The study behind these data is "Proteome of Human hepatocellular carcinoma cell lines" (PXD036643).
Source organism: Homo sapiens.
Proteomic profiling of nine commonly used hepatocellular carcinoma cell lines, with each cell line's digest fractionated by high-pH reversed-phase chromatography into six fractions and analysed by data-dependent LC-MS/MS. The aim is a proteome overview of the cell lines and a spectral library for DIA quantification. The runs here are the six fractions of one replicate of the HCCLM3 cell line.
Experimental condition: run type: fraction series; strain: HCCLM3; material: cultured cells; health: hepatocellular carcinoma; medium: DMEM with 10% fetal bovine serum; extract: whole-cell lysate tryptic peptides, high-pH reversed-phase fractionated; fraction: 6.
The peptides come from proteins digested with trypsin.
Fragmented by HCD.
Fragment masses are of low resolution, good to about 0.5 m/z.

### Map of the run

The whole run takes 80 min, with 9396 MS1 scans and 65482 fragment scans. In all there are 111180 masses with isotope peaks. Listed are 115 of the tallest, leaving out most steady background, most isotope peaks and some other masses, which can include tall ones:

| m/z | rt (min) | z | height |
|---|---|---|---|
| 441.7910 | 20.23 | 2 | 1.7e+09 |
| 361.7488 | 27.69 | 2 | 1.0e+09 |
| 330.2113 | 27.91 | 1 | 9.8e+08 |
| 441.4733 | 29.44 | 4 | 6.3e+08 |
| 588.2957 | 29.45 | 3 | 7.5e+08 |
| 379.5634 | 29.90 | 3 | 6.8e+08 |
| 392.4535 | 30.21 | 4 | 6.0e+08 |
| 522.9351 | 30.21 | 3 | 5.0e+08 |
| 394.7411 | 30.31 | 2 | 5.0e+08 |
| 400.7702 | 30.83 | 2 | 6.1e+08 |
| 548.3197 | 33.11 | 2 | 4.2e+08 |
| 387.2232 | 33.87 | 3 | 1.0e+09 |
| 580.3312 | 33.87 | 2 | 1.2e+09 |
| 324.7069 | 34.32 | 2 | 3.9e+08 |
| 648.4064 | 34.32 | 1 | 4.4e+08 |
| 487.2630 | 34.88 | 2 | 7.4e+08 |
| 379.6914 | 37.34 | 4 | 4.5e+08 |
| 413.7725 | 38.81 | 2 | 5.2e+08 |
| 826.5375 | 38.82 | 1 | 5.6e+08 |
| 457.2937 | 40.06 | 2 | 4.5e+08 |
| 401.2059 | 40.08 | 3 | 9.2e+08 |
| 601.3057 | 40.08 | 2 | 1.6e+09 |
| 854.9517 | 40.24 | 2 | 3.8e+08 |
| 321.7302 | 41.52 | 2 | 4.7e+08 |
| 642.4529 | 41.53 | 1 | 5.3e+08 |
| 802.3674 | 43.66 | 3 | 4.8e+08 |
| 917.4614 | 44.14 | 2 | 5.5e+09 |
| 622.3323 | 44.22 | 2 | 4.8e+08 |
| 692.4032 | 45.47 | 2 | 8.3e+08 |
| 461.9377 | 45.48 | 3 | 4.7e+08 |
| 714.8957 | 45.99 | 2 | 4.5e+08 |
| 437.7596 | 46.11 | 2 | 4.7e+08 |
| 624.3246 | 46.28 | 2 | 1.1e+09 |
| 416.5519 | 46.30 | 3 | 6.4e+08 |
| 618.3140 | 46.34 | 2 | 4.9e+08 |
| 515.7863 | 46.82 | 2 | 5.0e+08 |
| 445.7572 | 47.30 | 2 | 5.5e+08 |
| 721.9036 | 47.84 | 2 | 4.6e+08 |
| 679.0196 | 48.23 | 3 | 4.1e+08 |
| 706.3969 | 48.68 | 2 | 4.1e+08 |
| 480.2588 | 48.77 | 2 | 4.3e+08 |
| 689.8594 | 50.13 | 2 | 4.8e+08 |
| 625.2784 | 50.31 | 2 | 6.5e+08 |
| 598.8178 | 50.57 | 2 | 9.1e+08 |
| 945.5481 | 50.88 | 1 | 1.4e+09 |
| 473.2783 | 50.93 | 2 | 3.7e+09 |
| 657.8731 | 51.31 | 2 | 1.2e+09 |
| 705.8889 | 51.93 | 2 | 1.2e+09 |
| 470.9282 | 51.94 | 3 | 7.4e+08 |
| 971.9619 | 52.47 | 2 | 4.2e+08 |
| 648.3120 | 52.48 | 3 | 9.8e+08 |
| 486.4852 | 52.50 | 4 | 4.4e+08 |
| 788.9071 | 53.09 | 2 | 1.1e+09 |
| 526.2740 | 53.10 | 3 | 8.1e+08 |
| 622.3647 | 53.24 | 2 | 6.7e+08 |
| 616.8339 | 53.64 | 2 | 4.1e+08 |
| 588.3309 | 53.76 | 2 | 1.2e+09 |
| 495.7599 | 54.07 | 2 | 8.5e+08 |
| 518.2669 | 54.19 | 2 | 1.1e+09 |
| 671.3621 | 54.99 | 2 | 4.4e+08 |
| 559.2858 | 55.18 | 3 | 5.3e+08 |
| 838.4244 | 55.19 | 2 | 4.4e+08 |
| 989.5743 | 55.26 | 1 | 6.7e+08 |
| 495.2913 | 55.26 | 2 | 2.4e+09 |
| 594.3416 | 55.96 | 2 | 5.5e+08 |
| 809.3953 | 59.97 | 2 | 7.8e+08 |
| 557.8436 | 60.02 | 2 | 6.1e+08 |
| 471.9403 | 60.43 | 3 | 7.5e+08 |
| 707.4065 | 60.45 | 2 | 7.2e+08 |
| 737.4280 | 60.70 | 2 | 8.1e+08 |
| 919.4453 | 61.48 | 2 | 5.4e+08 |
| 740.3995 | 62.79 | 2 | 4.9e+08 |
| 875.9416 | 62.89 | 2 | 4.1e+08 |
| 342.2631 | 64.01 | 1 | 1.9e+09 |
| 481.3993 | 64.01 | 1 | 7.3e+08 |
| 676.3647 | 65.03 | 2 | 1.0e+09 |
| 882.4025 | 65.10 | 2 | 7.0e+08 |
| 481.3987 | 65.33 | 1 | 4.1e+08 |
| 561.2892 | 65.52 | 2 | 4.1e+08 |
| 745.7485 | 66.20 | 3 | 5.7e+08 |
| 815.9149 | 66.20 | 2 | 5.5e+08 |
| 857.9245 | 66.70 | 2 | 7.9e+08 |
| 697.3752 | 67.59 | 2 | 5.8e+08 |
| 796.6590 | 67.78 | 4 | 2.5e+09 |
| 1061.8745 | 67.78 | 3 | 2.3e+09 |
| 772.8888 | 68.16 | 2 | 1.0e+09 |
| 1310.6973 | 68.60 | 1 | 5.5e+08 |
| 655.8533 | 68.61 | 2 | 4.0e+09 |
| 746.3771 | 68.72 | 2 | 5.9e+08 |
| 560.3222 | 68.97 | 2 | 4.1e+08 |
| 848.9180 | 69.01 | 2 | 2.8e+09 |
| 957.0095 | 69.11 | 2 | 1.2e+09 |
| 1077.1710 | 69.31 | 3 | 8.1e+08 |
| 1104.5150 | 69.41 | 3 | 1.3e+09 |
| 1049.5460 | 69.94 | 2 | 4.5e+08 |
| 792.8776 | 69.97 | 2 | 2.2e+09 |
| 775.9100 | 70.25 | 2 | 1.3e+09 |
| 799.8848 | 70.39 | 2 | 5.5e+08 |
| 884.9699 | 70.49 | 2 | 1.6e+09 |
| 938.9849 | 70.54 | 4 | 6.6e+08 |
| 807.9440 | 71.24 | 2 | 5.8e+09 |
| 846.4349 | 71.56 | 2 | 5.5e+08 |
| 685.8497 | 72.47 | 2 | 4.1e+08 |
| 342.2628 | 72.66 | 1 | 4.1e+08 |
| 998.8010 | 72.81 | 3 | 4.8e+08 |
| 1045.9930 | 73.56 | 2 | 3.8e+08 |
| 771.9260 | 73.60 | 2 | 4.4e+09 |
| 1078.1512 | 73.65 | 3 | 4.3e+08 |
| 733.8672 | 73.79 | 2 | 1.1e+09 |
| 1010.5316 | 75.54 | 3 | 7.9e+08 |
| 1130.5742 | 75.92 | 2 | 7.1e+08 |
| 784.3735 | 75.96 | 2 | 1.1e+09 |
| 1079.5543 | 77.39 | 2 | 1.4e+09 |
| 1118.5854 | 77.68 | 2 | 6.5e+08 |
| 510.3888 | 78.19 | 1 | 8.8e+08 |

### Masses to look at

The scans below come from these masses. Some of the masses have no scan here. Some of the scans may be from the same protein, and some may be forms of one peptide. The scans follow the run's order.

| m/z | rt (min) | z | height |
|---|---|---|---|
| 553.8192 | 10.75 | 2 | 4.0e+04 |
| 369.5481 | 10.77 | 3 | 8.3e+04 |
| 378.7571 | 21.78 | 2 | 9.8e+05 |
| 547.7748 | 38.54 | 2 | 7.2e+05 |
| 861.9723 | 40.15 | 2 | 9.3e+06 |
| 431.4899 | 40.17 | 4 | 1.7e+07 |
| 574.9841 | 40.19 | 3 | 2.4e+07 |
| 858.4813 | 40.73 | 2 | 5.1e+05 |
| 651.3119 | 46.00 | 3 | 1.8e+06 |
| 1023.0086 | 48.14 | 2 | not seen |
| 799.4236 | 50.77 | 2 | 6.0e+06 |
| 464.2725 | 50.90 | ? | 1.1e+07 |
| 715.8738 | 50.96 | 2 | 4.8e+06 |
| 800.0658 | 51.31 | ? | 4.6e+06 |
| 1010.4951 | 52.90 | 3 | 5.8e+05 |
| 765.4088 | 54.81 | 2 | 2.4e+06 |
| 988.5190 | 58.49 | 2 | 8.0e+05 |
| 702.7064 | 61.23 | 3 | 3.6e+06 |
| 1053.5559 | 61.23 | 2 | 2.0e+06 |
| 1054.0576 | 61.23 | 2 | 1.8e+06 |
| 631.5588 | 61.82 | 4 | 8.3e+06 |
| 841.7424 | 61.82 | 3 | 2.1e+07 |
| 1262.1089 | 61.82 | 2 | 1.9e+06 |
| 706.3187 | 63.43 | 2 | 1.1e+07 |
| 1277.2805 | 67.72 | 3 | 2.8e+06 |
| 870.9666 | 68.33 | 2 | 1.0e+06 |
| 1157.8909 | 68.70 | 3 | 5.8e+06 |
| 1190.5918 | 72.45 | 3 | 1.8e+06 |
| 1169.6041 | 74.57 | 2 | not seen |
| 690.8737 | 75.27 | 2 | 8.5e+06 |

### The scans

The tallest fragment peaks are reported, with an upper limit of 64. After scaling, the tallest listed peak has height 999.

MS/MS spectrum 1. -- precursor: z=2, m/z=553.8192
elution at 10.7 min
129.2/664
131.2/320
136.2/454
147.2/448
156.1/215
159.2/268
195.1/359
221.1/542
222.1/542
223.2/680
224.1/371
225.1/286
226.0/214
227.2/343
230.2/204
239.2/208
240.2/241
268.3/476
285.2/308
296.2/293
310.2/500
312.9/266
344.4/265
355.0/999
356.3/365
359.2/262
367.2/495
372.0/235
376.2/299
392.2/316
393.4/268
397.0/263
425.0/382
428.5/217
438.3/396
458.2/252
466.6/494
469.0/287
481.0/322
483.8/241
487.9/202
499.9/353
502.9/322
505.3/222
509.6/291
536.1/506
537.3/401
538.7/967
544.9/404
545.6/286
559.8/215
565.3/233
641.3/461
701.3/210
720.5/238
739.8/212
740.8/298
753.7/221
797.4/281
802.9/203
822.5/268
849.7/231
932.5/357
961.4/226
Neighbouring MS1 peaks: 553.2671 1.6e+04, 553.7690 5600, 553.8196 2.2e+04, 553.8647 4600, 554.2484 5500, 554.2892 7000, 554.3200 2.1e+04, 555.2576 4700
Marked peaks: 136.2 [Y immonium], 147.2 [y1], 285.2 [b2], 310.2 [y2], 312.9 [y6 2+], 367.2 [y3], 481.0 [b9 2+ or y9-H2O 2+], 544.9 [p-H2O 2+], 641.3 [b6], 797.4 [b8], 822.5 [y8]
Best hit: KRPTSAVGYK
Match probability: 0.99
Source protein: Kinesin-like protein KIF3C (KIF3C, O14782)

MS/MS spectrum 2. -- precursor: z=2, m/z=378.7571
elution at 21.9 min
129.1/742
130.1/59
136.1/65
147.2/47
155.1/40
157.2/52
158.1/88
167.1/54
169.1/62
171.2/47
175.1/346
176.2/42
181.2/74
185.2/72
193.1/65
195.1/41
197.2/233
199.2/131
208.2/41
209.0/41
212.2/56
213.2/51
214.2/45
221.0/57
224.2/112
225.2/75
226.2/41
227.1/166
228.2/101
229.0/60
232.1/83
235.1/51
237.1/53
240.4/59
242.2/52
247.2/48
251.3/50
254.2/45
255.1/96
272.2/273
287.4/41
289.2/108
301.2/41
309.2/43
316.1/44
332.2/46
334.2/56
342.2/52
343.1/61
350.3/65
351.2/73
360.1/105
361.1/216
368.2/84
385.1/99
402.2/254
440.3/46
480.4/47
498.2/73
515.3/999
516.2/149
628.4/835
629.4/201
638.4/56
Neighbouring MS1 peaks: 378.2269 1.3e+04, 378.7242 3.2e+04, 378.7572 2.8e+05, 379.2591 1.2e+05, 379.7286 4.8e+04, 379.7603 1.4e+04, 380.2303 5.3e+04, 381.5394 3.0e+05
Marked peaks: 158.1 [y1-NH3], 175.1 [y1], 224.2 [b2-H2O], 232.1 [y2], 242.2 [b2], 272.2 [y3-NH3], 289.2 [y3], 402.2 [y4], 515.3 [y5], 516.2 [y5 isotope], 628.4 [y6], 629.4 [y6 isotope]
Best hit: KLLIGGR
Match probability: 0.70
Could also be: KILGAVR - 0.30
Another sequence also explains some of the peaks.
Source protein: Kinesin-like protein KIF3C (KIF3C, O14782), if the peptide is right

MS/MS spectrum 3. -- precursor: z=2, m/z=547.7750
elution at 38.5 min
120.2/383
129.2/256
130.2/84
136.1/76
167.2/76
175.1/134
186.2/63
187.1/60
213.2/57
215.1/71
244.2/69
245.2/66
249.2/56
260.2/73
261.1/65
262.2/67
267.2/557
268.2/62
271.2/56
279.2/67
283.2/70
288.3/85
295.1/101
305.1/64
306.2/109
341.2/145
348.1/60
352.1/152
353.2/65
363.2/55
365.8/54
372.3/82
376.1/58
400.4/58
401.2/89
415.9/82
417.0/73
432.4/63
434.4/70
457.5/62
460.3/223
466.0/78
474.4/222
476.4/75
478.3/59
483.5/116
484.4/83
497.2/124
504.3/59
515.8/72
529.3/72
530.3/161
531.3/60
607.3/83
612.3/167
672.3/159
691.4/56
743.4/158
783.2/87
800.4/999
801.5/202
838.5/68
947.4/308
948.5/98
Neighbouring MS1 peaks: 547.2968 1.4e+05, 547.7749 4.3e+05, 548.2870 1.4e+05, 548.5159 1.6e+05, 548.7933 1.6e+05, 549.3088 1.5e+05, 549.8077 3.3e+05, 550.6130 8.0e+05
Marked peaks: 129.2 [y1-H2O], 244.2 [y2], 249.2 [y4 2+], 267.2 [a2], 295.1 [b2], 341.2 [y3], 352.1 [b3], 372.3 [y6 2+], 401.2 [y7 2+], 474.4 [y8 2+], 497.2 [y4], 612.3 [y5], 743.4 [y6], 800.4 [y7], 801.5 [y7 isotope], 947.4 [y8]
Best hit: FFGMDRPPK
Match probability: 0.99
Source protein: GDP-fucose protein O-fucosyltransferase 1 (POFUT1, Q9H488)

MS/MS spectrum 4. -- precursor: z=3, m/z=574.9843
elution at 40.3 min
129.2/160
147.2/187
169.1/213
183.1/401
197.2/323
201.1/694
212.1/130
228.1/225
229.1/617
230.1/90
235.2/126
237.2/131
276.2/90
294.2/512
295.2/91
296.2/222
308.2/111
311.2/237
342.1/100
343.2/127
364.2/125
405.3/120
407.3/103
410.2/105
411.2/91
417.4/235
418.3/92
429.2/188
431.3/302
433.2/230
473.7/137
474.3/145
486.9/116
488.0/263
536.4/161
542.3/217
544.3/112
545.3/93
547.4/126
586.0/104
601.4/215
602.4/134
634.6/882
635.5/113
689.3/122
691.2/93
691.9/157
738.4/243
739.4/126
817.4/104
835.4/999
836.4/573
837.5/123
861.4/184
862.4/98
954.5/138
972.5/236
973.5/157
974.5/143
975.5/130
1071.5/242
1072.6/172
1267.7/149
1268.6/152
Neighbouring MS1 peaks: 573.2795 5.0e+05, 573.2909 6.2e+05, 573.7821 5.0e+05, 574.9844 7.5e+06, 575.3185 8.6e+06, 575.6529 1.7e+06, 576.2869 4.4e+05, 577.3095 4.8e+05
Marked peaks: 147.2 [y1], 201.1 [a2], 229.1 [b2], 294.2 [y2], 342.1 [b3], 407.3 [y3], 486.9 [y8 2+], 536.4 [y9 2+], 544.3 [y4], 586.0 [y10 2+], 601.4 [y5], 634.6 [y11 2+], 738.4 [y6], 739.4 [y6 isotope], 835.4 [y7], 836.4 [y7 isotope], 972.5 [y8], 973.5 [y8 isotope], 1071.5 [y9], 1072.6 [y9 isotope], 1267.7 [y11]
Best hit: LDINPVVHPHGHIFK
Match probability: 0.99
Source protein: Tubulin--tyrosine ligase-like protein 12 (TTLL12, Q14166)

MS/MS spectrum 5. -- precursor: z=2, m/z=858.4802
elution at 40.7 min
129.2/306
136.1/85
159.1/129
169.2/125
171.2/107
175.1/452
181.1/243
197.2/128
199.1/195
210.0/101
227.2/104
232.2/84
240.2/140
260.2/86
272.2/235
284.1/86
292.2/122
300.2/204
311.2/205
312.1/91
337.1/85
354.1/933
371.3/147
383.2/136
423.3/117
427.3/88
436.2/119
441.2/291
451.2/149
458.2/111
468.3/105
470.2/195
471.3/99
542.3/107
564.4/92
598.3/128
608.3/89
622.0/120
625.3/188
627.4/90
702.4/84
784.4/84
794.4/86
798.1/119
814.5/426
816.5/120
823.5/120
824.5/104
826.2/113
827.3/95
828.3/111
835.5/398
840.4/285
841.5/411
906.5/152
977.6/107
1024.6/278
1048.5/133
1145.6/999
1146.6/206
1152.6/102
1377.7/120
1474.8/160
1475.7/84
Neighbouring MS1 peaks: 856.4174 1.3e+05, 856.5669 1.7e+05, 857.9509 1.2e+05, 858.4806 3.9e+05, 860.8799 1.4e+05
Marked peaks: 175.1 [y1], 232.2 [y2], 311.2 [a3], 383.2 [y4-NH3], 423.3 [b4-NH3], 441.2 [b9 2+], 608.3 [y6-NH3], 625.3 [y6], 835.5 [y8], 906.5 [y9], 977.6 [y10], 1048.5 [y11], 1145.6 [y12], 1146.6 [y12 isotope], 1377.7 [y14], 1474.8 [y15], 1475.7 [y15 isotope]
Best hit: LKPTMPAAAPIPQPAGR
Match probability: 0.98
Source protein: VPS9 domain-containing protein 1 (VPS9D1, Q9Y2B5)

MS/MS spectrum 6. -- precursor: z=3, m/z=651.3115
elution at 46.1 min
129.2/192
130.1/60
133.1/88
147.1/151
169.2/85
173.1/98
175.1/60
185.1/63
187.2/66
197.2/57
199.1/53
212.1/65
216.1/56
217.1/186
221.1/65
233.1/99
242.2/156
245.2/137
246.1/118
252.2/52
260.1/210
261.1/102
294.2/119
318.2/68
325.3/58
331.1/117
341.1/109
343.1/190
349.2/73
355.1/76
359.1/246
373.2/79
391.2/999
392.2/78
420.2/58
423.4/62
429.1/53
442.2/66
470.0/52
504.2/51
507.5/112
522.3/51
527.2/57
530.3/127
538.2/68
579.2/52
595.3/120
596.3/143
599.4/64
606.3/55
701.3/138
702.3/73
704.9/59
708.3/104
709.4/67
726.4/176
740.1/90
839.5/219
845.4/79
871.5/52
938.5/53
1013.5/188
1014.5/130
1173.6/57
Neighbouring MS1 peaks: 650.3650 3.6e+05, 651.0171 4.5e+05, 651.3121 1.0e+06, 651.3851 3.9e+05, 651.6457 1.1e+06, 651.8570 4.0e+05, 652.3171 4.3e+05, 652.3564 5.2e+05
Marked peaks: 173.1 [a2], 175.1 [y1], 221.1 [y3 2+], 343.1 [b3-H2O], 507.5 [y9 2+], 527.2 [b5-H2O], 538.2 [y4], 595.3 [y5], 708.3 [y6], 740.1 [y13 2+], 845.4 [y7], 1013.5 [y9], 1014.5 [y9 isotope], 1173.6 [y10]
Best hit: LSC[Carbamidomethyl]LASFC[Carbamidomethyl]PAHLGPHER
Match probability: 0.99
Source protein: E3 ubiquitin-protein ligase TRIM47 (TRIM47, Q96LD4)

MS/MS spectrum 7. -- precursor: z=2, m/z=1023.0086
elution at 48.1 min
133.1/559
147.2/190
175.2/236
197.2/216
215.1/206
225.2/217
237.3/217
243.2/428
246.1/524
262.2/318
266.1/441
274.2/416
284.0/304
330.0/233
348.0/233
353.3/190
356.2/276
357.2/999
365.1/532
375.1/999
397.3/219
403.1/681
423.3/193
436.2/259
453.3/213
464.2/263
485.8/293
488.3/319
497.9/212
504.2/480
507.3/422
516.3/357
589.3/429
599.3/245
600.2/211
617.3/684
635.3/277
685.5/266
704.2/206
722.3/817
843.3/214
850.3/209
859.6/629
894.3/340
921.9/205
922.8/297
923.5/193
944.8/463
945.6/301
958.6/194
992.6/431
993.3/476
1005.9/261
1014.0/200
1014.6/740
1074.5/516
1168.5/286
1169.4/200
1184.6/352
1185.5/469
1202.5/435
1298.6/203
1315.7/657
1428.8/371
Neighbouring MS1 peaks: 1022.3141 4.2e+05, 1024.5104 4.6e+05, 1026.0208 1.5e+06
Marked peaks: 147.2 [y1], 197.2 [b2-H2O], 215.1 [b2], 357.2 [b3-H2O], 375.1 [b3], 488.3 [b4], 507.3 [y4], 589.3 [a5], 599.3 [b5-H2O], 617.3 [b5], 635.3 [y5], 722.3 [y6], 843.3 [b7], 859.6 [y7], 1014.0 [p-H2O 2+], 1074.5 [y9], 1202.5 [y10], 1298.6 [y11-NH3], 1315.7 [y11], 1428.8 [y12]
Best hit: LTC[Carbamidomethyl]LELIQNTHSQSC[Carbamidomethyl]LK
Match probability: 0.99
Source protein: Histone-lysine N-methyltransferase SETD2 (SETD2, Q9BYW2)

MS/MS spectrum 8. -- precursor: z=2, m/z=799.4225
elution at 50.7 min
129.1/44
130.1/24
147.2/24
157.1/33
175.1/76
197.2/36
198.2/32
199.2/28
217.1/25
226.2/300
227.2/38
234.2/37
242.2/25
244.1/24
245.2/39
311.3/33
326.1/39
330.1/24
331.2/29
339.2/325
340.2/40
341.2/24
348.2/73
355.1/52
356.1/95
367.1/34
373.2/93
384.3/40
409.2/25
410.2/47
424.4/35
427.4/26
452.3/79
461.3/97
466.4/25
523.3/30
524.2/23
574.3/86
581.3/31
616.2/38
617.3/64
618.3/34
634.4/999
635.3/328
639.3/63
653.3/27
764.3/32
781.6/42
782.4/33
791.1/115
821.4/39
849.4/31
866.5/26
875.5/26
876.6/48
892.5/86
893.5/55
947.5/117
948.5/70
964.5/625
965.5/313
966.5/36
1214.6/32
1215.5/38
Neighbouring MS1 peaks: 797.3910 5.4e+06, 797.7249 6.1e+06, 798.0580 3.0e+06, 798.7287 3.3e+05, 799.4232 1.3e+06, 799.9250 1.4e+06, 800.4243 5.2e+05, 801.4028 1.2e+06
Marked peaks: 129.1 [a1], 157.1 [y1-H2O], 175.1 [y1], 197.2 [b2-NH3], 244.1 [y2-H2O], 356.1 [a4], 367.1 [b4-NH3], 373.2 [y3-NH3], 384.3 [b4], 616.2 [y5-H2O], 617.3 [y5-NH3], 618.3 [y5-NH3 isotope], 634.4 [y5], 635.3 [y5 isotope], 639.3 [b7], 849.4 [b9], 947.5 [b10-NH3], 948.5 [b10-NH3 isotope], 964.5 [b10], 965.5 [b10 isotope], 1214.6 [y11]
Best hit: RGGIPASPIDPFQSR
Match probability: 0.90
Source protein: E3 ubiquitin-protein ligase TRIM47 (TRIM47, Q96LD4)

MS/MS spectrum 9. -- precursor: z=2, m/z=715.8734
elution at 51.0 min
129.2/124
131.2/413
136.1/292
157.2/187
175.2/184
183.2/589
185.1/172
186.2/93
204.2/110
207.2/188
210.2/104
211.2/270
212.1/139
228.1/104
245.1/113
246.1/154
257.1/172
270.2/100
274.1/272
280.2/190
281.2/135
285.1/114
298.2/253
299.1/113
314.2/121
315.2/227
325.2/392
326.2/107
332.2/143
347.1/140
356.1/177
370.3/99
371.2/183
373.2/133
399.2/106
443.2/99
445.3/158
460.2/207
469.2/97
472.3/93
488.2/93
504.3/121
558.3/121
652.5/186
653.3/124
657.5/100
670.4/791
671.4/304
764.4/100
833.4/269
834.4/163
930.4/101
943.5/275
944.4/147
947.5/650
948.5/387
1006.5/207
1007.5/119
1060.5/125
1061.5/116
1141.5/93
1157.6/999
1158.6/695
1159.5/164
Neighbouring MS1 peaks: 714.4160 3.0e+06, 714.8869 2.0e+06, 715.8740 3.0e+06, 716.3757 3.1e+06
Marked peaks: 136.1 [Y immonium], 175.2 [y1], 246.1 [a2], 274.1 [b2], 371.2 [b3], 373.2 [y3], 443.2 [y4-NH3], 460.2 [y4], 670.4 [y6], 671.4 [y6 isotope], 833.4 [y7], 834.4 [y7 isotope], 943.5 [a8], 947.5 [y8], 948.5 [y8 isotope], 1060.5 [y9], 1157.6 [y10], 1158.6 [y10 isotope]
Best hit: LC[Carbamidomethyl]PINYPLSPTR
Match probability: 0.99
Source protein: E3 ubiquitin-protein ligase TRIM47 (TRIM47, Q96LD4)

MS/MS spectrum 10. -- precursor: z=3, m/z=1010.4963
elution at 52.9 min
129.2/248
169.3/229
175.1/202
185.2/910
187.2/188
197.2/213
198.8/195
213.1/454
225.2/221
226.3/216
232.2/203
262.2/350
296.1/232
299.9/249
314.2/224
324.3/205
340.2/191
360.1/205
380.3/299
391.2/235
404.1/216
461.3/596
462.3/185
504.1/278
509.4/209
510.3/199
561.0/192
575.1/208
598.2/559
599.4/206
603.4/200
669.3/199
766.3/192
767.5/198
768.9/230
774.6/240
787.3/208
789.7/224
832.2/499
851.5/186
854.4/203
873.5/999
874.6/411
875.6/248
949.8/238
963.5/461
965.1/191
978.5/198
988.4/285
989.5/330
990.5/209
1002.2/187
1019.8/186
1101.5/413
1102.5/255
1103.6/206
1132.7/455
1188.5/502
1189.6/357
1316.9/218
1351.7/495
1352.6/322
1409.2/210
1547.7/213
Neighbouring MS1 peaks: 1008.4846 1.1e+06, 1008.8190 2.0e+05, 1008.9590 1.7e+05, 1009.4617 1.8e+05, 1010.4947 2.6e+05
Marked peaks: 175.1 [y1], 185.2 [a2], 213.1 [b2], 232.2 [y2], 296.1 [b3-H2O], 299.9 [y6 2+], 314.2 [b3], 404.1 [y4], 461.3 [y5], 462.3 [y5 isotope], 598.2 [y6], 599.4 [y6 isotope], 603.4 [b5], 774.6 [y14 2+], 787.3 [b7], 789.7 [b13 2+], 873.5 [y8], 874.6 [y8 isotope], 988.4 [y9], 1101.5 [y10], 1102.5 [y10 isotope], 1188.5 [y11], 1189.6 [y11 isotope], 1351.7 [y12], 1547.7 [y14]
Best hit: VITC[Carbamidomethyl]EIAWHNKEPVYSLDFQHGTAGR at M+1
Match probability: 0.98
Source protein: Chromatin assembly factor 1 subunit B (CHAF1B, Q13112)

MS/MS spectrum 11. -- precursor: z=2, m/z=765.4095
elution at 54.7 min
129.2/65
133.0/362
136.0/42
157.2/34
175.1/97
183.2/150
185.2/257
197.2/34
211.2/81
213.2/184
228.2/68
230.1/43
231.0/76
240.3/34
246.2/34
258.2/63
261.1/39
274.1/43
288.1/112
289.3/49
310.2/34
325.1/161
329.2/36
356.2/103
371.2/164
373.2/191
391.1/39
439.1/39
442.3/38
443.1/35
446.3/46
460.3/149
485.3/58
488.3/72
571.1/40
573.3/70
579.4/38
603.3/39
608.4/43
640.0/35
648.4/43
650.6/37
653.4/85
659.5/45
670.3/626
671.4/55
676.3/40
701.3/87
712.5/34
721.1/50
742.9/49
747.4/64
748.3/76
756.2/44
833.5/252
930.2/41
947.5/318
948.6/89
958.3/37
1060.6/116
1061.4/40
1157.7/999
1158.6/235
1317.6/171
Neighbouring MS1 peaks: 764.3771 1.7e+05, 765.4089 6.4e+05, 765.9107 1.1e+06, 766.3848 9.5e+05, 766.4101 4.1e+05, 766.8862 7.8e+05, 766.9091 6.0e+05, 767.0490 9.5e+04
Relative to scan 9, this peptide measures about 99.07 Da heavier. The peaks in common include scan 9's y1, y4, y6, y7, y8, y9 and y10.
Marked peaks: 136.0 [Y immonium], 175.1 [y1], 185.2 [a2], 213.2 [b2], 258.2 [y2-H2O], 356.2 [y3-NH3 or b3-NH3], 373.2 [b3 or y3], 460.3 [y4], 573.3 [y5], 579.4 [y10 2+], 653.4 [y6-NH3], 659.5 [y11 2+], 670.3 [y6], 671.4 [y6 isotope], 833.5 [y7], 947.5 [y8], 948.6 [y8 isotope], 1060.6 [y9], 1061.4 [y9 isotope], 1157.7 [y10], 1158.6 [y10 isotope], 1317.6 [y11]
Best hit: VLC[Carbamidomethyl]PINYPLSPTR
Match probability: 0.99
Source protein: E3 ubiquitin-protein ligase TRIM47 (TRIM47, Q96LD4)

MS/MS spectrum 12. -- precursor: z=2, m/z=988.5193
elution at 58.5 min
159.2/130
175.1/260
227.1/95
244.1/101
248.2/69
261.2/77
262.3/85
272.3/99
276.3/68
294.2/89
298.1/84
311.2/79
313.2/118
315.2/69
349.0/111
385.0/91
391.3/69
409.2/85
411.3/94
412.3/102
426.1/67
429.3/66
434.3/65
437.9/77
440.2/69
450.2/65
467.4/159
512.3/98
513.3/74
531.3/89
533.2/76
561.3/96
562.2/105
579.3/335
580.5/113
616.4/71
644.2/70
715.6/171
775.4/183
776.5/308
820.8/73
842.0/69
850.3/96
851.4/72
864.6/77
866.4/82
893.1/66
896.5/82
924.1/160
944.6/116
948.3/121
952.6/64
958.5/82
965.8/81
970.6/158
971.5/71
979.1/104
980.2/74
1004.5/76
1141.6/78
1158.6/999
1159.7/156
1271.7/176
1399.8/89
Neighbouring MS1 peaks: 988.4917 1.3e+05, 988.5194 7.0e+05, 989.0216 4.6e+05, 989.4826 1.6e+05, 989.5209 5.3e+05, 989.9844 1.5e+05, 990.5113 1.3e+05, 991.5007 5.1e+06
Marked peaks: 175.1 [y1], 244.1 [b2-H2O], 294.2 [y2-H2O], 349.0 [b3], 411.3 [y3], 531.3 [y10 2+], 561.3 [y5-H2O], 562.2 [y5-NH3], 579.3 [y5], 580.5 [y5 isotope], 948.3 [y9], 1141.6 [y11-NH3], 1158.6 [y11], 1159.7 [y11 isotope], 1271.7 [y12], 1399.8 [y14]
Best hit: TC[Carbamidomethyl]SLDGALPLGAQIPAVHR
Match probability: 0.99
Source protein: FH1/FH2 domain-containing protein 1 (FHOD1, Q9Y613)

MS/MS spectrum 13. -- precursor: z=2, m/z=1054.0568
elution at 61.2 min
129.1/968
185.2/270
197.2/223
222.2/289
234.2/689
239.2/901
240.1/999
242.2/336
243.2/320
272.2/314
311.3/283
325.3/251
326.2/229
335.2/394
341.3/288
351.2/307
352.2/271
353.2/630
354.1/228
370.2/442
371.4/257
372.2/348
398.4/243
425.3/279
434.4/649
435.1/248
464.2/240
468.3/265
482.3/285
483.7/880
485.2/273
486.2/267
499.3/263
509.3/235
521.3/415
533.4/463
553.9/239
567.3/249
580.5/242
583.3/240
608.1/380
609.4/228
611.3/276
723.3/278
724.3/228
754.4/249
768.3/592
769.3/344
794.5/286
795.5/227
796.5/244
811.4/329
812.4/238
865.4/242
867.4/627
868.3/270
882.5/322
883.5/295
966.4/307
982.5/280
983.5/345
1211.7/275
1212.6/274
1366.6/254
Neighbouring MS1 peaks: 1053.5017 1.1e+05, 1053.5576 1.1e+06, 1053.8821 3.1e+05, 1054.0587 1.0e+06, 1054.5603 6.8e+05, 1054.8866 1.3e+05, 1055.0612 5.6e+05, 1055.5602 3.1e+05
Marked peaks: 129.1 [y1-H2O], 234.2 [y2], 239.2 [b2-H2O], 240.1 [b2-NH3], 353.2 [b3-NH3], 370.2 [b3], 434.4 [y4], 482.3 [b4-NH3], 499.3 [b4], 521.3 [y5], 608.1 [y6], 611.3 [b5-NH3], 723.3 [b6-H2O], 768.3 [y7], 769.3 [y7 isotope], 794.5 [b7-H2O], 865.4 [b8-H2O], 982.5 [y9]
Best hit: QKLEELAALQTLC[Carbamidomethyl]SSSISK at M+1
Match probability: 0.98
Source protein: Transmembrane protein 120B (TMEM120B, A0PK00)

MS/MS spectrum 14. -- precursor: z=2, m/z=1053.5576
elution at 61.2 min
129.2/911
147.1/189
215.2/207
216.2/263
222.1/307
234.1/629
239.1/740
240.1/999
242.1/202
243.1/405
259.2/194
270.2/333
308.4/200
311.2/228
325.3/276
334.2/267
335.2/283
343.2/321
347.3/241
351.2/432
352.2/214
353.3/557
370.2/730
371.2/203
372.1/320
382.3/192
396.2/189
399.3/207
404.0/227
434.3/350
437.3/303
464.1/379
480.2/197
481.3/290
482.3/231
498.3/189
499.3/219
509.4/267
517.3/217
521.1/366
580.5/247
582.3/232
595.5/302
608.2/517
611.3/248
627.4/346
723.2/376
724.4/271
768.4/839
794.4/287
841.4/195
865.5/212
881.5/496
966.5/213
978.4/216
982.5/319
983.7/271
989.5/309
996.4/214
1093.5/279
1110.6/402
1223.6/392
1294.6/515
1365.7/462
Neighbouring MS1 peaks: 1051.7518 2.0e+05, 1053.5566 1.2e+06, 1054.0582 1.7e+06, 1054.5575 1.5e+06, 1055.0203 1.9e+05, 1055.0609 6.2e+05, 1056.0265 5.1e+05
Marked peaks: 147.1 [y1], 234.1 [y2], 239.1 [b2-H2O], 240.1 [b2-NH3], 347.3 [y3], 353.3 [b3-NH3], 370.2 [b3], 371.2 [b3 isotope], 434.3 [y4], 481.3 [b4-H2O], 499.3 [b4], 608.2 [y6], 611.3 [b5-NH3], 768.4 [y7], 794.4 [b7-H2O], 865.5 [b8-H2O], 881.5 [y8], 982.5 [y9], 989.5 [y18 2+], 1093.5 [y10-NH3], 1110.6 [y10], 1223.6 [y11], 1294.6 [y12], 1365.7 [y13]
Best hit: QKLEELAALQTLC[Carbamidomethyl]SSSISK
Match probability: 0.99
Source protein: Transmembrane protein 120B (TMEM120B, A0PK00)

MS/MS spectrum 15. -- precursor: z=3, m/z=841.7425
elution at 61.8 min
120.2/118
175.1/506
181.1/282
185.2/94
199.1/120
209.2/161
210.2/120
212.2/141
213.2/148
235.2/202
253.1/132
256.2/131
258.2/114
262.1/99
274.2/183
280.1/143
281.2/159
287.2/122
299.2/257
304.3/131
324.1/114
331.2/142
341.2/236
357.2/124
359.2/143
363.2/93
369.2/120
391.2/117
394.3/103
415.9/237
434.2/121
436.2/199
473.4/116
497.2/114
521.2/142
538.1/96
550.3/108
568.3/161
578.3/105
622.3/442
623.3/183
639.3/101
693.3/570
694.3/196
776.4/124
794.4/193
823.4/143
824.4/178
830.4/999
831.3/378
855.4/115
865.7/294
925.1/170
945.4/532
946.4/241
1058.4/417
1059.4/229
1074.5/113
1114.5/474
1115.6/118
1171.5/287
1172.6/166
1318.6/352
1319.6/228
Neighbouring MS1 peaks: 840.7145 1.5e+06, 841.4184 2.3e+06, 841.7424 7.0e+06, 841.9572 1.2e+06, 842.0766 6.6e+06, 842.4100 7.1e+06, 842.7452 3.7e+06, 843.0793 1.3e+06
Marked peaks: 175.1 [y1], 199.1 [b2-H2O], 256.2 [b3-H2O], 274.2 [b3], 359.2 [a4], 369.2 [b4-H2O], 415.9 [y6 2+], 436.2 [y3], 473.4 [y7 2+], 497.2 [b5-H2O], 568.3 [b6-H2O], 622.3 [y4], 623.3 [y4 isotope], 639.3 [b7-H2O], 693.3 [y5], 694.3 [y5 isotope], 776.4 [b8-H2O], 794.4 [b8], 830.4 [y6], 831.3 [y6 isotope], 865.7 [y14 2+], 925.1 [y15-H2O 2+], 945.4 [y7], 946.4 [y7 isotope], 1058.4 [y8], 1059.4 [y8 isotope], 1074.5 [b11-H2O], 1171.5 [y9], 1172.6 [y9 isotope], 1318.6 [y10], 1319.6 [y10 isotope]
Best hit: ESGLQAAHPNSIFLIDHAWTC[Carbamidomethyl]R
Match probability: 0.99
Source protein: Tubulin--tyrosine ligase-like protein 12 (TTLL12, Q14166)

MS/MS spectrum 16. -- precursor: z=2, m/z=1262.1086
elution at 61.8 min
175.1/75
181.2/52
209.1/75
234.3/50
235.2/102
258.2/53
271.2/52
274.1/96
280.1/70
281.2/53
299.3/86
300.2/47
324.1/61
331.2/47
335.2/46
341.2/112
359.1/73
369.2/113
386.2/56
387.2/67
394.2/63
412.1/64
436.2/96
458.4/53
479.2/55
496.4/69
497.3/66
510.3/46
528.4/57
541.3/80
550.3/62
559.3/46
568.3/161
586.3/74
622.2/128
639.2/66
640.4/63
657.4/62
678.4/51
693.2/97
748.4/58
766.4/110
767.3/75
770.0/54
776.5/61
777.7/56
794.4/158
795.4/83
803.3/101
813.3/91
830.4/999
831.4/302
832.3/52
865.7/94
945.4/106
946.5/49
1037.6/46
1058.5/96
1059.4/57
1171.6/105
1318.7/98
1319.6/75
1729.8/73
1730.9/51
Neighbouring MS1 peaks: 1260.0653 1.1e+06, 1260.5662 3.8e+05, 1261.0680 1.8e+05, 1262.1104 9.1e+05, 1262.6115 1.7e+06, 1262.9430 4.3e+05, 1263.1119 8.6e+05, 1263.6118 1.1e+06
The same neutral mass as scan 15, at another charge and at about the same time. The peaks in common include that scan's y4, y5, y6, y7, y8, y9, y10 and y14 2+.
Marked peaks: 175.1 [y1], 274.1 [b3], 335.2 [y2], 359.1 [a4], 369.2 [b4-H2O], 387.2 [b4], 436.2 [y3], 568.3 [b6-H2O], 586.3 [b6], 622.2 [y4], 639.2 [b7-H2O], 657.4 [b7], 693.2 [y5], 766.4 [a8], 776.5 [b8-H2O], 794.4 [b8], 795.4 [b8 isotope], 813.3 [y6-NH3], 830.4 [y6], 831.4 [y6 isotope], 865.7 [y14 2+], 945.4 [y7], 946.5 [y7 isotope], 1058.5 [y8], 1059.4 [y8 isotope], 1171.6 [y9], 1318.7 [y10], 1319.6 [y10 isotope], 1729.8 [y14], 1730.9 [y14 isotope]
Best hit: ESGLQAAHPNSIFLIDHAWTC[Carbamidomethyl]R
Match probability: 0.99
Source protein: Tubulin--tyrosine ligase-like protein 12 (TTLL12, Q14166)

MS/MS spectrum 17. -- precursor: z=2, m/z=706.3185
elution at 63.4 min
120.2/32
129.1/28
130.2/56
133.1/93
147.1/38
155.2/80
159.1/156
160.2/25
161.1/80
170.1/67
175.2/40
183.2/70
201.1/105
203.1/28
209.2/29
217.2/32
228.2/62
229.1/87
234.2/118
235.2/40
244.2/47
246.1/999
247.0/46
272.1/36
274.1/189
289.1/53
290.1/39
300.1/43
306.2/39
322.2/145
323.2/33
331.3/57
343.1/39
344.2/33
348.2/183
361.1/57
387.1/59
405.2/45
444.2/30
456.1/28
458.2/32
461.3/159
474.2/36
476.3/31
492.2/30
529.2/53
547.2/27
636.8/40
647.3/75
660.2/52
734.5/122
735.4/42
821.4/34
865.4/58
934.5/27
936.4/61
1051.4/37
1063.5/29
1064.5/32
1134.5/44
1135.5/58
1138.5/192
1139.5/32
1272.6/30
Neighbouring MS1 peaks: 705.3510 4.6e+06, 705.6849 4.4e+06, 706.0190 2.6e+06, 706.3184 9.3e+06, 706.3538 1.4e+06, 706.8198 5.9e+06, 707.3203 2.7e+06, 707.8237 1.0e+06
Marked peaks: 129.1 [y1-H2O], 133.1 [a1], 147.1 [y1], 159.1 [W immonium], 217.2 [y2-NH3], 234.2 [y2], 246.1 [a2], 274.1 [b2], 343.1 [b3-H2O], 348.2 [y3], 361.1 [b3], 444.2 [y4-NH3], 458.2 [b4-H2O], 461.3 [y4], 476.3 [b4], 529.2 [b5-H2O], 547.2 [b5], 647.3 [y5], 660.2 [b6-H2O], 734.5 [y6], 735.4 [y6 isotope], 865.4 [y7], 936.4 [y8], 1051.4 [y9], 1064.5 [b9], 1138.5 [y10], 1139.5 [y10 isotope]
Best hit: C[Carbamidomethyl]ISDAMSWLNSK
Match probability: 0.99
Source protein: Heat shock 70 kDa protein 4L (HSPA4L, O95757)

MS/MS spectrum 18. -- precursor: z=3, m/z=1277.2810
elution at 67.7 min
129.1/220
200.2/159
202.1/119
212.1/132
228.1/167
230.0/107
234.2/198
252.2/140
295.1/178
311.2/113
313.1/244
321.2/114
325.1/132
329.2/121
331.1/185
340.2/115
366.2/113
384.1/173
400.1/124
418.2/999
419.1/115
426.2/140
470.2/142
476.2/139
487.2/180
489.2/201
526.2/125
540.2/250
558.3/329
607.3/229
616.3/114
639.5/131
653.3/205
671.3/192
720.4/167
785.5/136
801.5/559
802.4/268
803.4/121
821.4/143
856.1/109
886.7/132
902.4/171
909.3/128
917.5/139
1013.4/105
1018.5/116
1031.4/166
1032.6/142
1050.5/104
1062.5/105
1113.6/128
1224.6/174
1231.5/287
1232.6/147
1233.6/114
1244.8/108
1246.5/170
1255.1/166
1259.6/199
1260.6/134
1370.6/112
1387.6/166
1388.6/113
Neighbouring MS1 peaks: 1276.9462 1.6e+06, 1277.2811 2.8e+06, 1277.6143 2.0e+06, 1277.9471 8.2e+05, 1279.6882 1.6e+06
Marked peaks: 129.1 [y1-H2O], 202.1 [a2], 230.0 [b2], 234.2 [y2], 321.2 [y3], 418.2 [y4], 419.1 [y4 isotope], 470.2 [b4-NH3], 487.2 [b4], 489.2 [y5], 616.3 [y12 2+], 801.5 [y8], 802.4 [y8 isotope], 886.7 [y17 2+], 902.4 [y9], 1031.4 [y10], 1231.5 [y12], 1232.6 [y12 isotope], 1387.6 [b11], 1388.6 [b11 isotope]
Best hit: DNKEQFMENHNPINSATSISNIISIETPNTAPSSK at M+1
Match probability: 0.90
Source protein: RWD domain-containing protein 4 (RWDD4, Q6NW29)

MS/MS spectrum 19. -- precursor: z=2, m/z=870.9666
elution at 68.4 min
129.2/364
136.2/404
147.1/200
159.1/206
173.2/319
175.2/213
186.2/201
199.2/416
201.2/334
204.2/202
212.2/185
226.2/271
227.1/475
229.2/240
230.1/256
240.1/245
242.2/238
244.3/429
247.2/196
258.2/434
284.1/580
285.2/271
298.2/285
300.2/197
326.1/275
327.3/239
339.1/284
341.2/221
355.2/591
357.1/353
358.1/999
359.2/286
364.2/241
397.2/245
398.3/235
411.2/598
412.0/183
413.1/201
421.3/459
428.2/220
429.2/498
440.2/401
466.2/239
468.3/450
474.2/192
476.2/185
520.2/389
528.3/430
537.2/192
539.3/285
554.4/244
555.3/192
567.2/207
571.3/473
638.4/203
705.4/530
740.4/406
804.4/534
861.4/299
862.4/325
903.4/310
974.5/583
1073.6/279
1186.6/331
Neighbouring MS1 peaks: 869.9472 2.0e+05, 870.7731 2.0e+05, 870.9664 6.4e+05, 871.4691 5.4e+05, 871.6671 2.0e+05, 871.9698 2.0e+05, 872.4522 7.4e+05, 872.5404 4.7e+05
Marked peaks: 129.2 [y1-H2O], 147.1 [y1], 173.2 [a2], 186.2 [y2-H2O], 201.2 [b2], 204.2 [y2], 298.2 [b3], 364.2 [y3], 421.3 [y4], 466.2 [b5-H2O], 520.2 [y5], 537.2 [b6-H2O or y11 2+], 555.3 [b6], 705.4 [y7], 804.4 [y8], 903.4 [y9], 974.5 [y10], 1073.6 [y11], 1186.6 [y12]
Best hit: SIPEGALVAVVGQVGC[Carbamidomethyl]GK
Match probability: 0.99
Source protein: Multidrug resistance-associated protein 1 (ABCC1, P33527)

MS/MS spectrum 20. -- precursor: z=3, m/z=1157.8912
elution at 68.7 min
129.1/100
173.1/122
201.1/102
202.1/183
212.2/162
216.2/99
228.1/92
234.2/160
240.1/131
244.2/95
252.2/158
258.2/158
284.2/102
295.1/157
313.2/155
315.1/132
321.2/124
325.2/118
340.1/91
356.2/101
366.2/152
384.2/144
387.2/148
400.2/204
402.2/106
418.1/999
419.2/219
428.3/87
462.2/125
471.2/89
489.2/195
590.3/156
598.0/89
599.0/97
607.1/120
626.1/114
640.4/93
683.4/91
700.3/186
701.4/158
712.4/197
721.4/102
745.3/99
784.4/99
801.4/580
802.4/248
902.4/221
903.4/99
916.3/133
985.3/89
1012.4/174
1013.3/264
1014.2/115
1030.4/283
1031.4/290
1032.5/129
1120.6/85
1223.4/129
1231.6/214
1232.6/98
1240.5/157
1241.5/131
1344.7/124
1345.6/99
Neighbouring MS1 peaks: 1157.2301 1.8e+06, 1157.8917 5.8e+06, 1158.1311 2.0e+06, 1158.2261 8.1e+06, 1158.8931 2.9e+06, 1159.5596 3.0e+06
Marked peaks: 234.2 [y2], 240.1 [b2-H2O], 258.2 [b2], 321.2 [y3], 387.2 [b3-H2O], 418.1 [y4], 419.2 [y4 isotope], 471.2 [y5-H2O], 489.2 [y5], 590.3 [y6], 721.4 [b12 2+], 801.4 [y8], 802.4 [y8 isotope], 902.4 [y9], 903.4 [y9 isotope], 916.3 [b7], 1012.4 [b8-H2O], 1013.3 [b8-NH3], 1014.2 [b8-NH3 isotope], 1030.4 [b8], 1031.4 [y10], 1032.5 [y10 isotope], 1223.4 [b10-NH3], 1231.6 [y12], 1232.6 [y12 isotope], 1240.5 [b10], 1241.5 [b10 isotope], 1344.7 [y13], 1345.6 [y13 isotope]
Best hit: EQFMENHNPINSATSISNIISIETPNTAPSSK
Match probability: 0.90
Source protein: RWD domain-containing protein 4 (RWDD4, Q6NW29)

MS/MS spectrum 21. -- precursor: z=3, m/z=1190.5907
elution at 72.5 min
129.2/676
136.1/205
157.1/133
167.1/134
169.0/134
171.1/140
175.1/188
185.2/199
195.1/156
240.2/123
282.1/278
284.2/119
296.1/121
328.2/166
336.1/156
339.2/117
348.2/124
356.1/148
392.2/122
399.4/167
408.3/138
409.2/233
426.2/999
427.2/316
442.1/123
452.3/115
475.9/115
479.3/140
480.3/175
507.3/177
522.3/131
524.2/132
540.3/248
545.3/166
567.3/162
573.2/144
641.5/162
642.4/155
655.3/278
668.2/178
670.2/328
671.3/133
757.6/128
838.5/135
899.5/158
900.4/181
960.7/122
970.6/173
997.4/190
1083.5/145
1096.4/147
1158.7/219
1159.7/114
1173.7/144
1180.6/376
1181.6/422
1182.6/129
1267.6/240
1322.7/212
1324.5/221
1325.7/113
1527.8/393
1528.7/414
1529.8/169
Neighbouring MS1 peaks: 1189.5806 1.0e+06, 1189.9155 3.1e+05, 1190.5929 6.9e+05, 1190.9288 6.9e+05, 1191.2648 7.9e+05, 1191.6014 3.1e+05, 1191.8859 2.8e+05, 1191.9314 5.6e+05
Marked peaks: 136.1 [Y immonium], 157.1 [y1-H2O], 171.1 [b2], 175.1 [y1], 408.3 [y4-H2O], 409.2 [y4-NH3], 426.2 [y4], 427.2 [y4 isotope], 452.3 [b5], 899.5 [y9], 970.6 [y10], 1083.5 [y11], 1158.7 [y22 2+], 1180.6 [y12], 1267.6 [y13], 1322.7 [y25 2+], 1527.8 [y15], 1528.7 [y15 isotope]
Best hit: VASPPSGPAYPDDVLDYGLKPYSPLASLSGEPPGR
Match probability: 0.90
Source protein: Nuclear factor of activated T-cells, cytoplasmic 2 (NFATC2, Q13469)

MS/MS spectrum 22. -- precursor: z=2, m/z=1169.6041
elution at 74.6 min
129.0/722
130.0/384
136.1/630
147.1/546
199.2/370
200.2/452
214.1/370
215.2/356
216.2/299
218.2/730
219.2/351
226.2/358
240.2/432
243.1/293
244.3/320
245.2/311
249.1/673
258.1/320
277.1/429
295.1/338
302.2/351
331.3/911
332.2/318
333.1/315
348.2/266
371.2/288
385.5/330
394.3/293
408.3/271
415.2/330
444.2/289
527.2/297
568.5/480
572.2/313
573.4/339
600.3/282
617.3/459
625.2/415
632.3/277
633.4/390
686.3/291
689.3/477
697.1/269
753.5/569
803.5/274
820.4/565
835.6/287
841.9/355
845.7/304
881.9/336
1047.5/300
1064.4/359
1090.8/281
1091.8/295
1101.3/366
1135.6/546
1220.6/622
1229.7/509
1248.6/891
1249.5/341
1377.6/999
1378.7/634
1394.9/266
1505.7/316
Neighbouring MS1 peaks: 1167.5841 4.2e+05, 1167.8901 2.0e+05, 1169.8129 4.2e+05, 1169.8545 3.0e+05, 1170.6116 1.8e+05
Marked peaks: 129.0 [y1-H2O], 147.1 [y1], 200.2 [y2-H2O], 218.2 [y2], 249.1 [a2], 277.1 [b2], 331.3 [y3], 444.2 [y4], 632.3 [y6], 753.5 [b12 2+], 820.4 [b6], 1047.5 [b8-NH3], 1064.4 [b8], 1135.6 [b9], 1248.6 [b10], 1249.5 [b10 isotope], 1377.6 [b11], 1378.7 [b11 isotope], 1505.7 [b12]
Best hit: YLEEERPFAIEQVTGMLLAK at M+1
Match probability: 0.70
Could also be: YLEEERPFAIEQ[Deamidated]VTGMLLAK - 0.10
Deamidation and a 13C precursor both add about 1 Da.
Source protein: Heat shock 70 kDa protein 4L (HSPA4L, O95757), if the peptide is right

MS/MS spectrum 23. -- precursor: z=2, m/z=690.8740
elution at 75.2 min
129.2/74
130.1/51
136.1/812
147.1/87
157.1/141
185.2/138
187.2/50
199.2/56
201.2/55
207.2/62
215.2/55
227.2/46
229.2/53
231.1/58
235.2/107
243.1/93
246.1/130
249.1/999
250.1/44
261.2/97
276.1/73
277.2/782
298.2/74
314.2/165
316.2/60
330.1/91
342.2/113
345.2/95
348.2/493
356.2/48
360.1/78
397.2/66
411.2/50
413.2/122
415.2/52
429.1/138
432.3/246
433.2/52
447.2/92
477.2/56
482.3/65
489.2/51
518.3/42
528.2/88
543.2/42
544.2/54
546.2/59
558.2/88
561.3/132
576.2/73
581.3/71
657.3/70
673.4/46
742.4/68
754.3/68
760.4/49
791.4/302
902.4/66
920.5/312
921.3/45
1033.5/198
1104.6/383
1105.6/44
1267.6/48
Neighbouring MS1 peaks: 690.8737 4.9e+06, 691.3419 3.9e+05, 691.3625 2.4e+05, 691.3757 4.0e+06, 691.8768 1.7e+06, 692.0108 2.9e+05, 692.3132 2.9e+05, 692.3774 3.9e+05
Marked peaks: 129.2 [y1-H2O], 136.1 [Y immonium], 147.1 [y1], 229.2 [y2-NH3], 246.1 [y2], 249.1 [a2], 277.2 [b2], 330.1 [b3-H2O], 345.2 [y3], 348.2 [b3], 415.2 [y4-NH3], 432.3 [y4], 543.2 [y5-H2O], 544.2 [y5-NH3], 561.3 [y5], 791.4 [y7], 902.4 [y8-H2O], 920.5 [y8], 921.3 [y8 isotope], 1033.5 [y9], 1104.6 [y10], 1105.6 [y10 isotope], 1267.6 [y11]
Best hit: LYALEVMESVVK
Match probability: 0.99
Source protein: Hepatocyte growth factor-regulated tyrosine kinase substrate (HGS, O14964)

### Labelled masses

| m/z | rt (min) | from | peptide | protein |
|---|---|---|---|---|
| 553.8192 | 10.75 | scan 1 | KRPTSAVGYK | KIF3C |
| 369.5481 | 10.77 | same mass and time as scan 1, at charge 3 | KRPTSAVGYK | KIF3C |
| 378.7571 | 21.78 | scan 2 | KLLIGGR (uncertain) | KIF3C, if the peptide is right |
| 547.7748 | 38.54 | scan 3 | FFGMDRPPK | POFUT1 |
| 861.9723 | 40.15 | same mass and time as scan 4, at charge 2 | LDINPVVHPHGHIFK | TTLL12 |
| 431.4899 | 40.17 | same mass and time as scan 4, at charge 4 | LDINPVVHPHGHIFK | TTLL12 |
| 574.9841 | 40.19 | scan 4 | LDINPVVHPHGHIFK | TTLL12 |
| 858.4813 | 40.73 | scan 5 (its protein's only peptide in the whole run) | LKPTMPAAAPIPQPAGR | VPS9D1 (rests on one peptide) |
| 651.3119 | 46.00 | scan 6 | LSC[Carbamidomethyl]LASFC[Carbamidomethyl]PAHLGPHER | TRIM47 |
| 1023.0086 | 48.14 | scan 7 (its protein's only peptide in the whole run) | LTC[Carbamidomethyl]LELIQNTHSQSC[Carbamidomethyl]LK | SETD2 (rests on one peptide) |
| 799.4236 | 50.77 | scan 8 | RGGIPASPIDPFQSR | TRIM47 |
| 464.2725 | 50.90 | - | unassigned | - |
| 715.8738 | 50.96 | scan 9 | LC[Carbamidomethyl]PINYPLSPTR | TRIM47 |
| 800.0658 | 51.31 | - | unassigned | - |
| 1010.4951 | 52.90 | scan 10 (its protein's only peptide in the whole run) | VITC[Carbamidomethyl]EIAWHNKEPVYSLDFQHGTAGR at M+1 | CHAF1B (rests on one peptide) |
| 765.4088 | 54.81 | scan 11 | VLC[Carbamidomethyl]PINYPLSPTR | TRIM47 |
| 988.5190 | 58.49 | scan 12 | TC[Carbamidomethyl]SLDGALPLGAQIPAVHR | FHOD1 |
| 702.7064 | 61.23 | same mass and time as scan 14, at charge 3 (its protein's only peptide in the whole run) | QKLEELAALQTLC[Carbamidomethyl]SSSISK | TMEM120B (rests on one peptide) |
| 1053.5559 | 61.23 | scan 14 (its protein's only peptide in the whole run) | QKLEELAALQTLC[Carbamidomethyl]SSSISK | TMEM120B (rests on one peptide) |
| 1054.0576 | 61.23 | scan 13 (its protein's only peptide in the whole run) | QKLEELAALQTLC[Carbamidomethyl]SSSISK at M+1 | TMEM120B (rests on one peptide) |
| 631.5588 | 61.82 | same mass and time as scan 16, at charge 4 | ESGLQAAHPNSIFLIDHAWTC[Carbamidomethyl]R | TTLL12 |
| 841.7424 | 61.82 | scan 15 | ESGLQAAHPNSIFLIDHAWTC[Carbamidomethyl]R | TTLL12 |
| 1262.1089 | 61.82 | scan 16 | ESGLQAAHPNSIFLIDHAWTC[Carbamidomethyl]R | TTLL12 |
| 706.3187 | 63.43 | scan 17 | C[Carbamidomethyl]ISDAMSWLNSK | HSPA4L |
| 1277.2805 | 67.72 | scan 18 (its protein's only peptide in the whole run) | DNKEQFMENHNPINSATSISNIISIETPNTAPSSK at M+1 | RWDD4 (rests on one peptide) |
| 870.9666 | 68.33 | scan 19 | SIPEGALVAVVGQVGC[Carbamidomethyl]GK | ABCC1 |
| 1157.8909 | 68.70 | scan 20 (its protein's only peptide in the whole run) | EQFMENHNPINSATSISNIISIETPNTAPSSK | RWDD4 (rests on one peptide) |
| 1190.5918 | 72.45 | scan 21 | VASPPSGPAYPDDVLDYGLKPYSPLASLSGEPPGR | NFATC2 |
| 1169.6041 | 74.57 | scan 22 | YLEEERPFAIEQVTGMLLAK at M+1 (uncertain) | HSPA4L, if the peptide is right |
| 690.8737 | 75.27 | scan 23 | LYALEVMESVVK | HGS |

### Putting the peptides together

- Scans 4, 15 and 16: 2 peptides of Tubulin--tyrosine ligase-like protein 12 (TTLL12, Q14166). These scans cover residues 106-127 and 292-306 of its 644 residues.
- Scans 6, 8, 9 and 11: 4 peptides of E3 ubiquitin-protein ligase TRIM47 (TRIM47, Q96LD4). These scans cover residues 145-161, 452-464 and 582-596 of its 638 residues.
- Scans 18 and 20: 2 peptides of RWD domain-containing protein 4 (RWDD4, Q6NW29). These scans cover residues 106-140 of its 188 residues.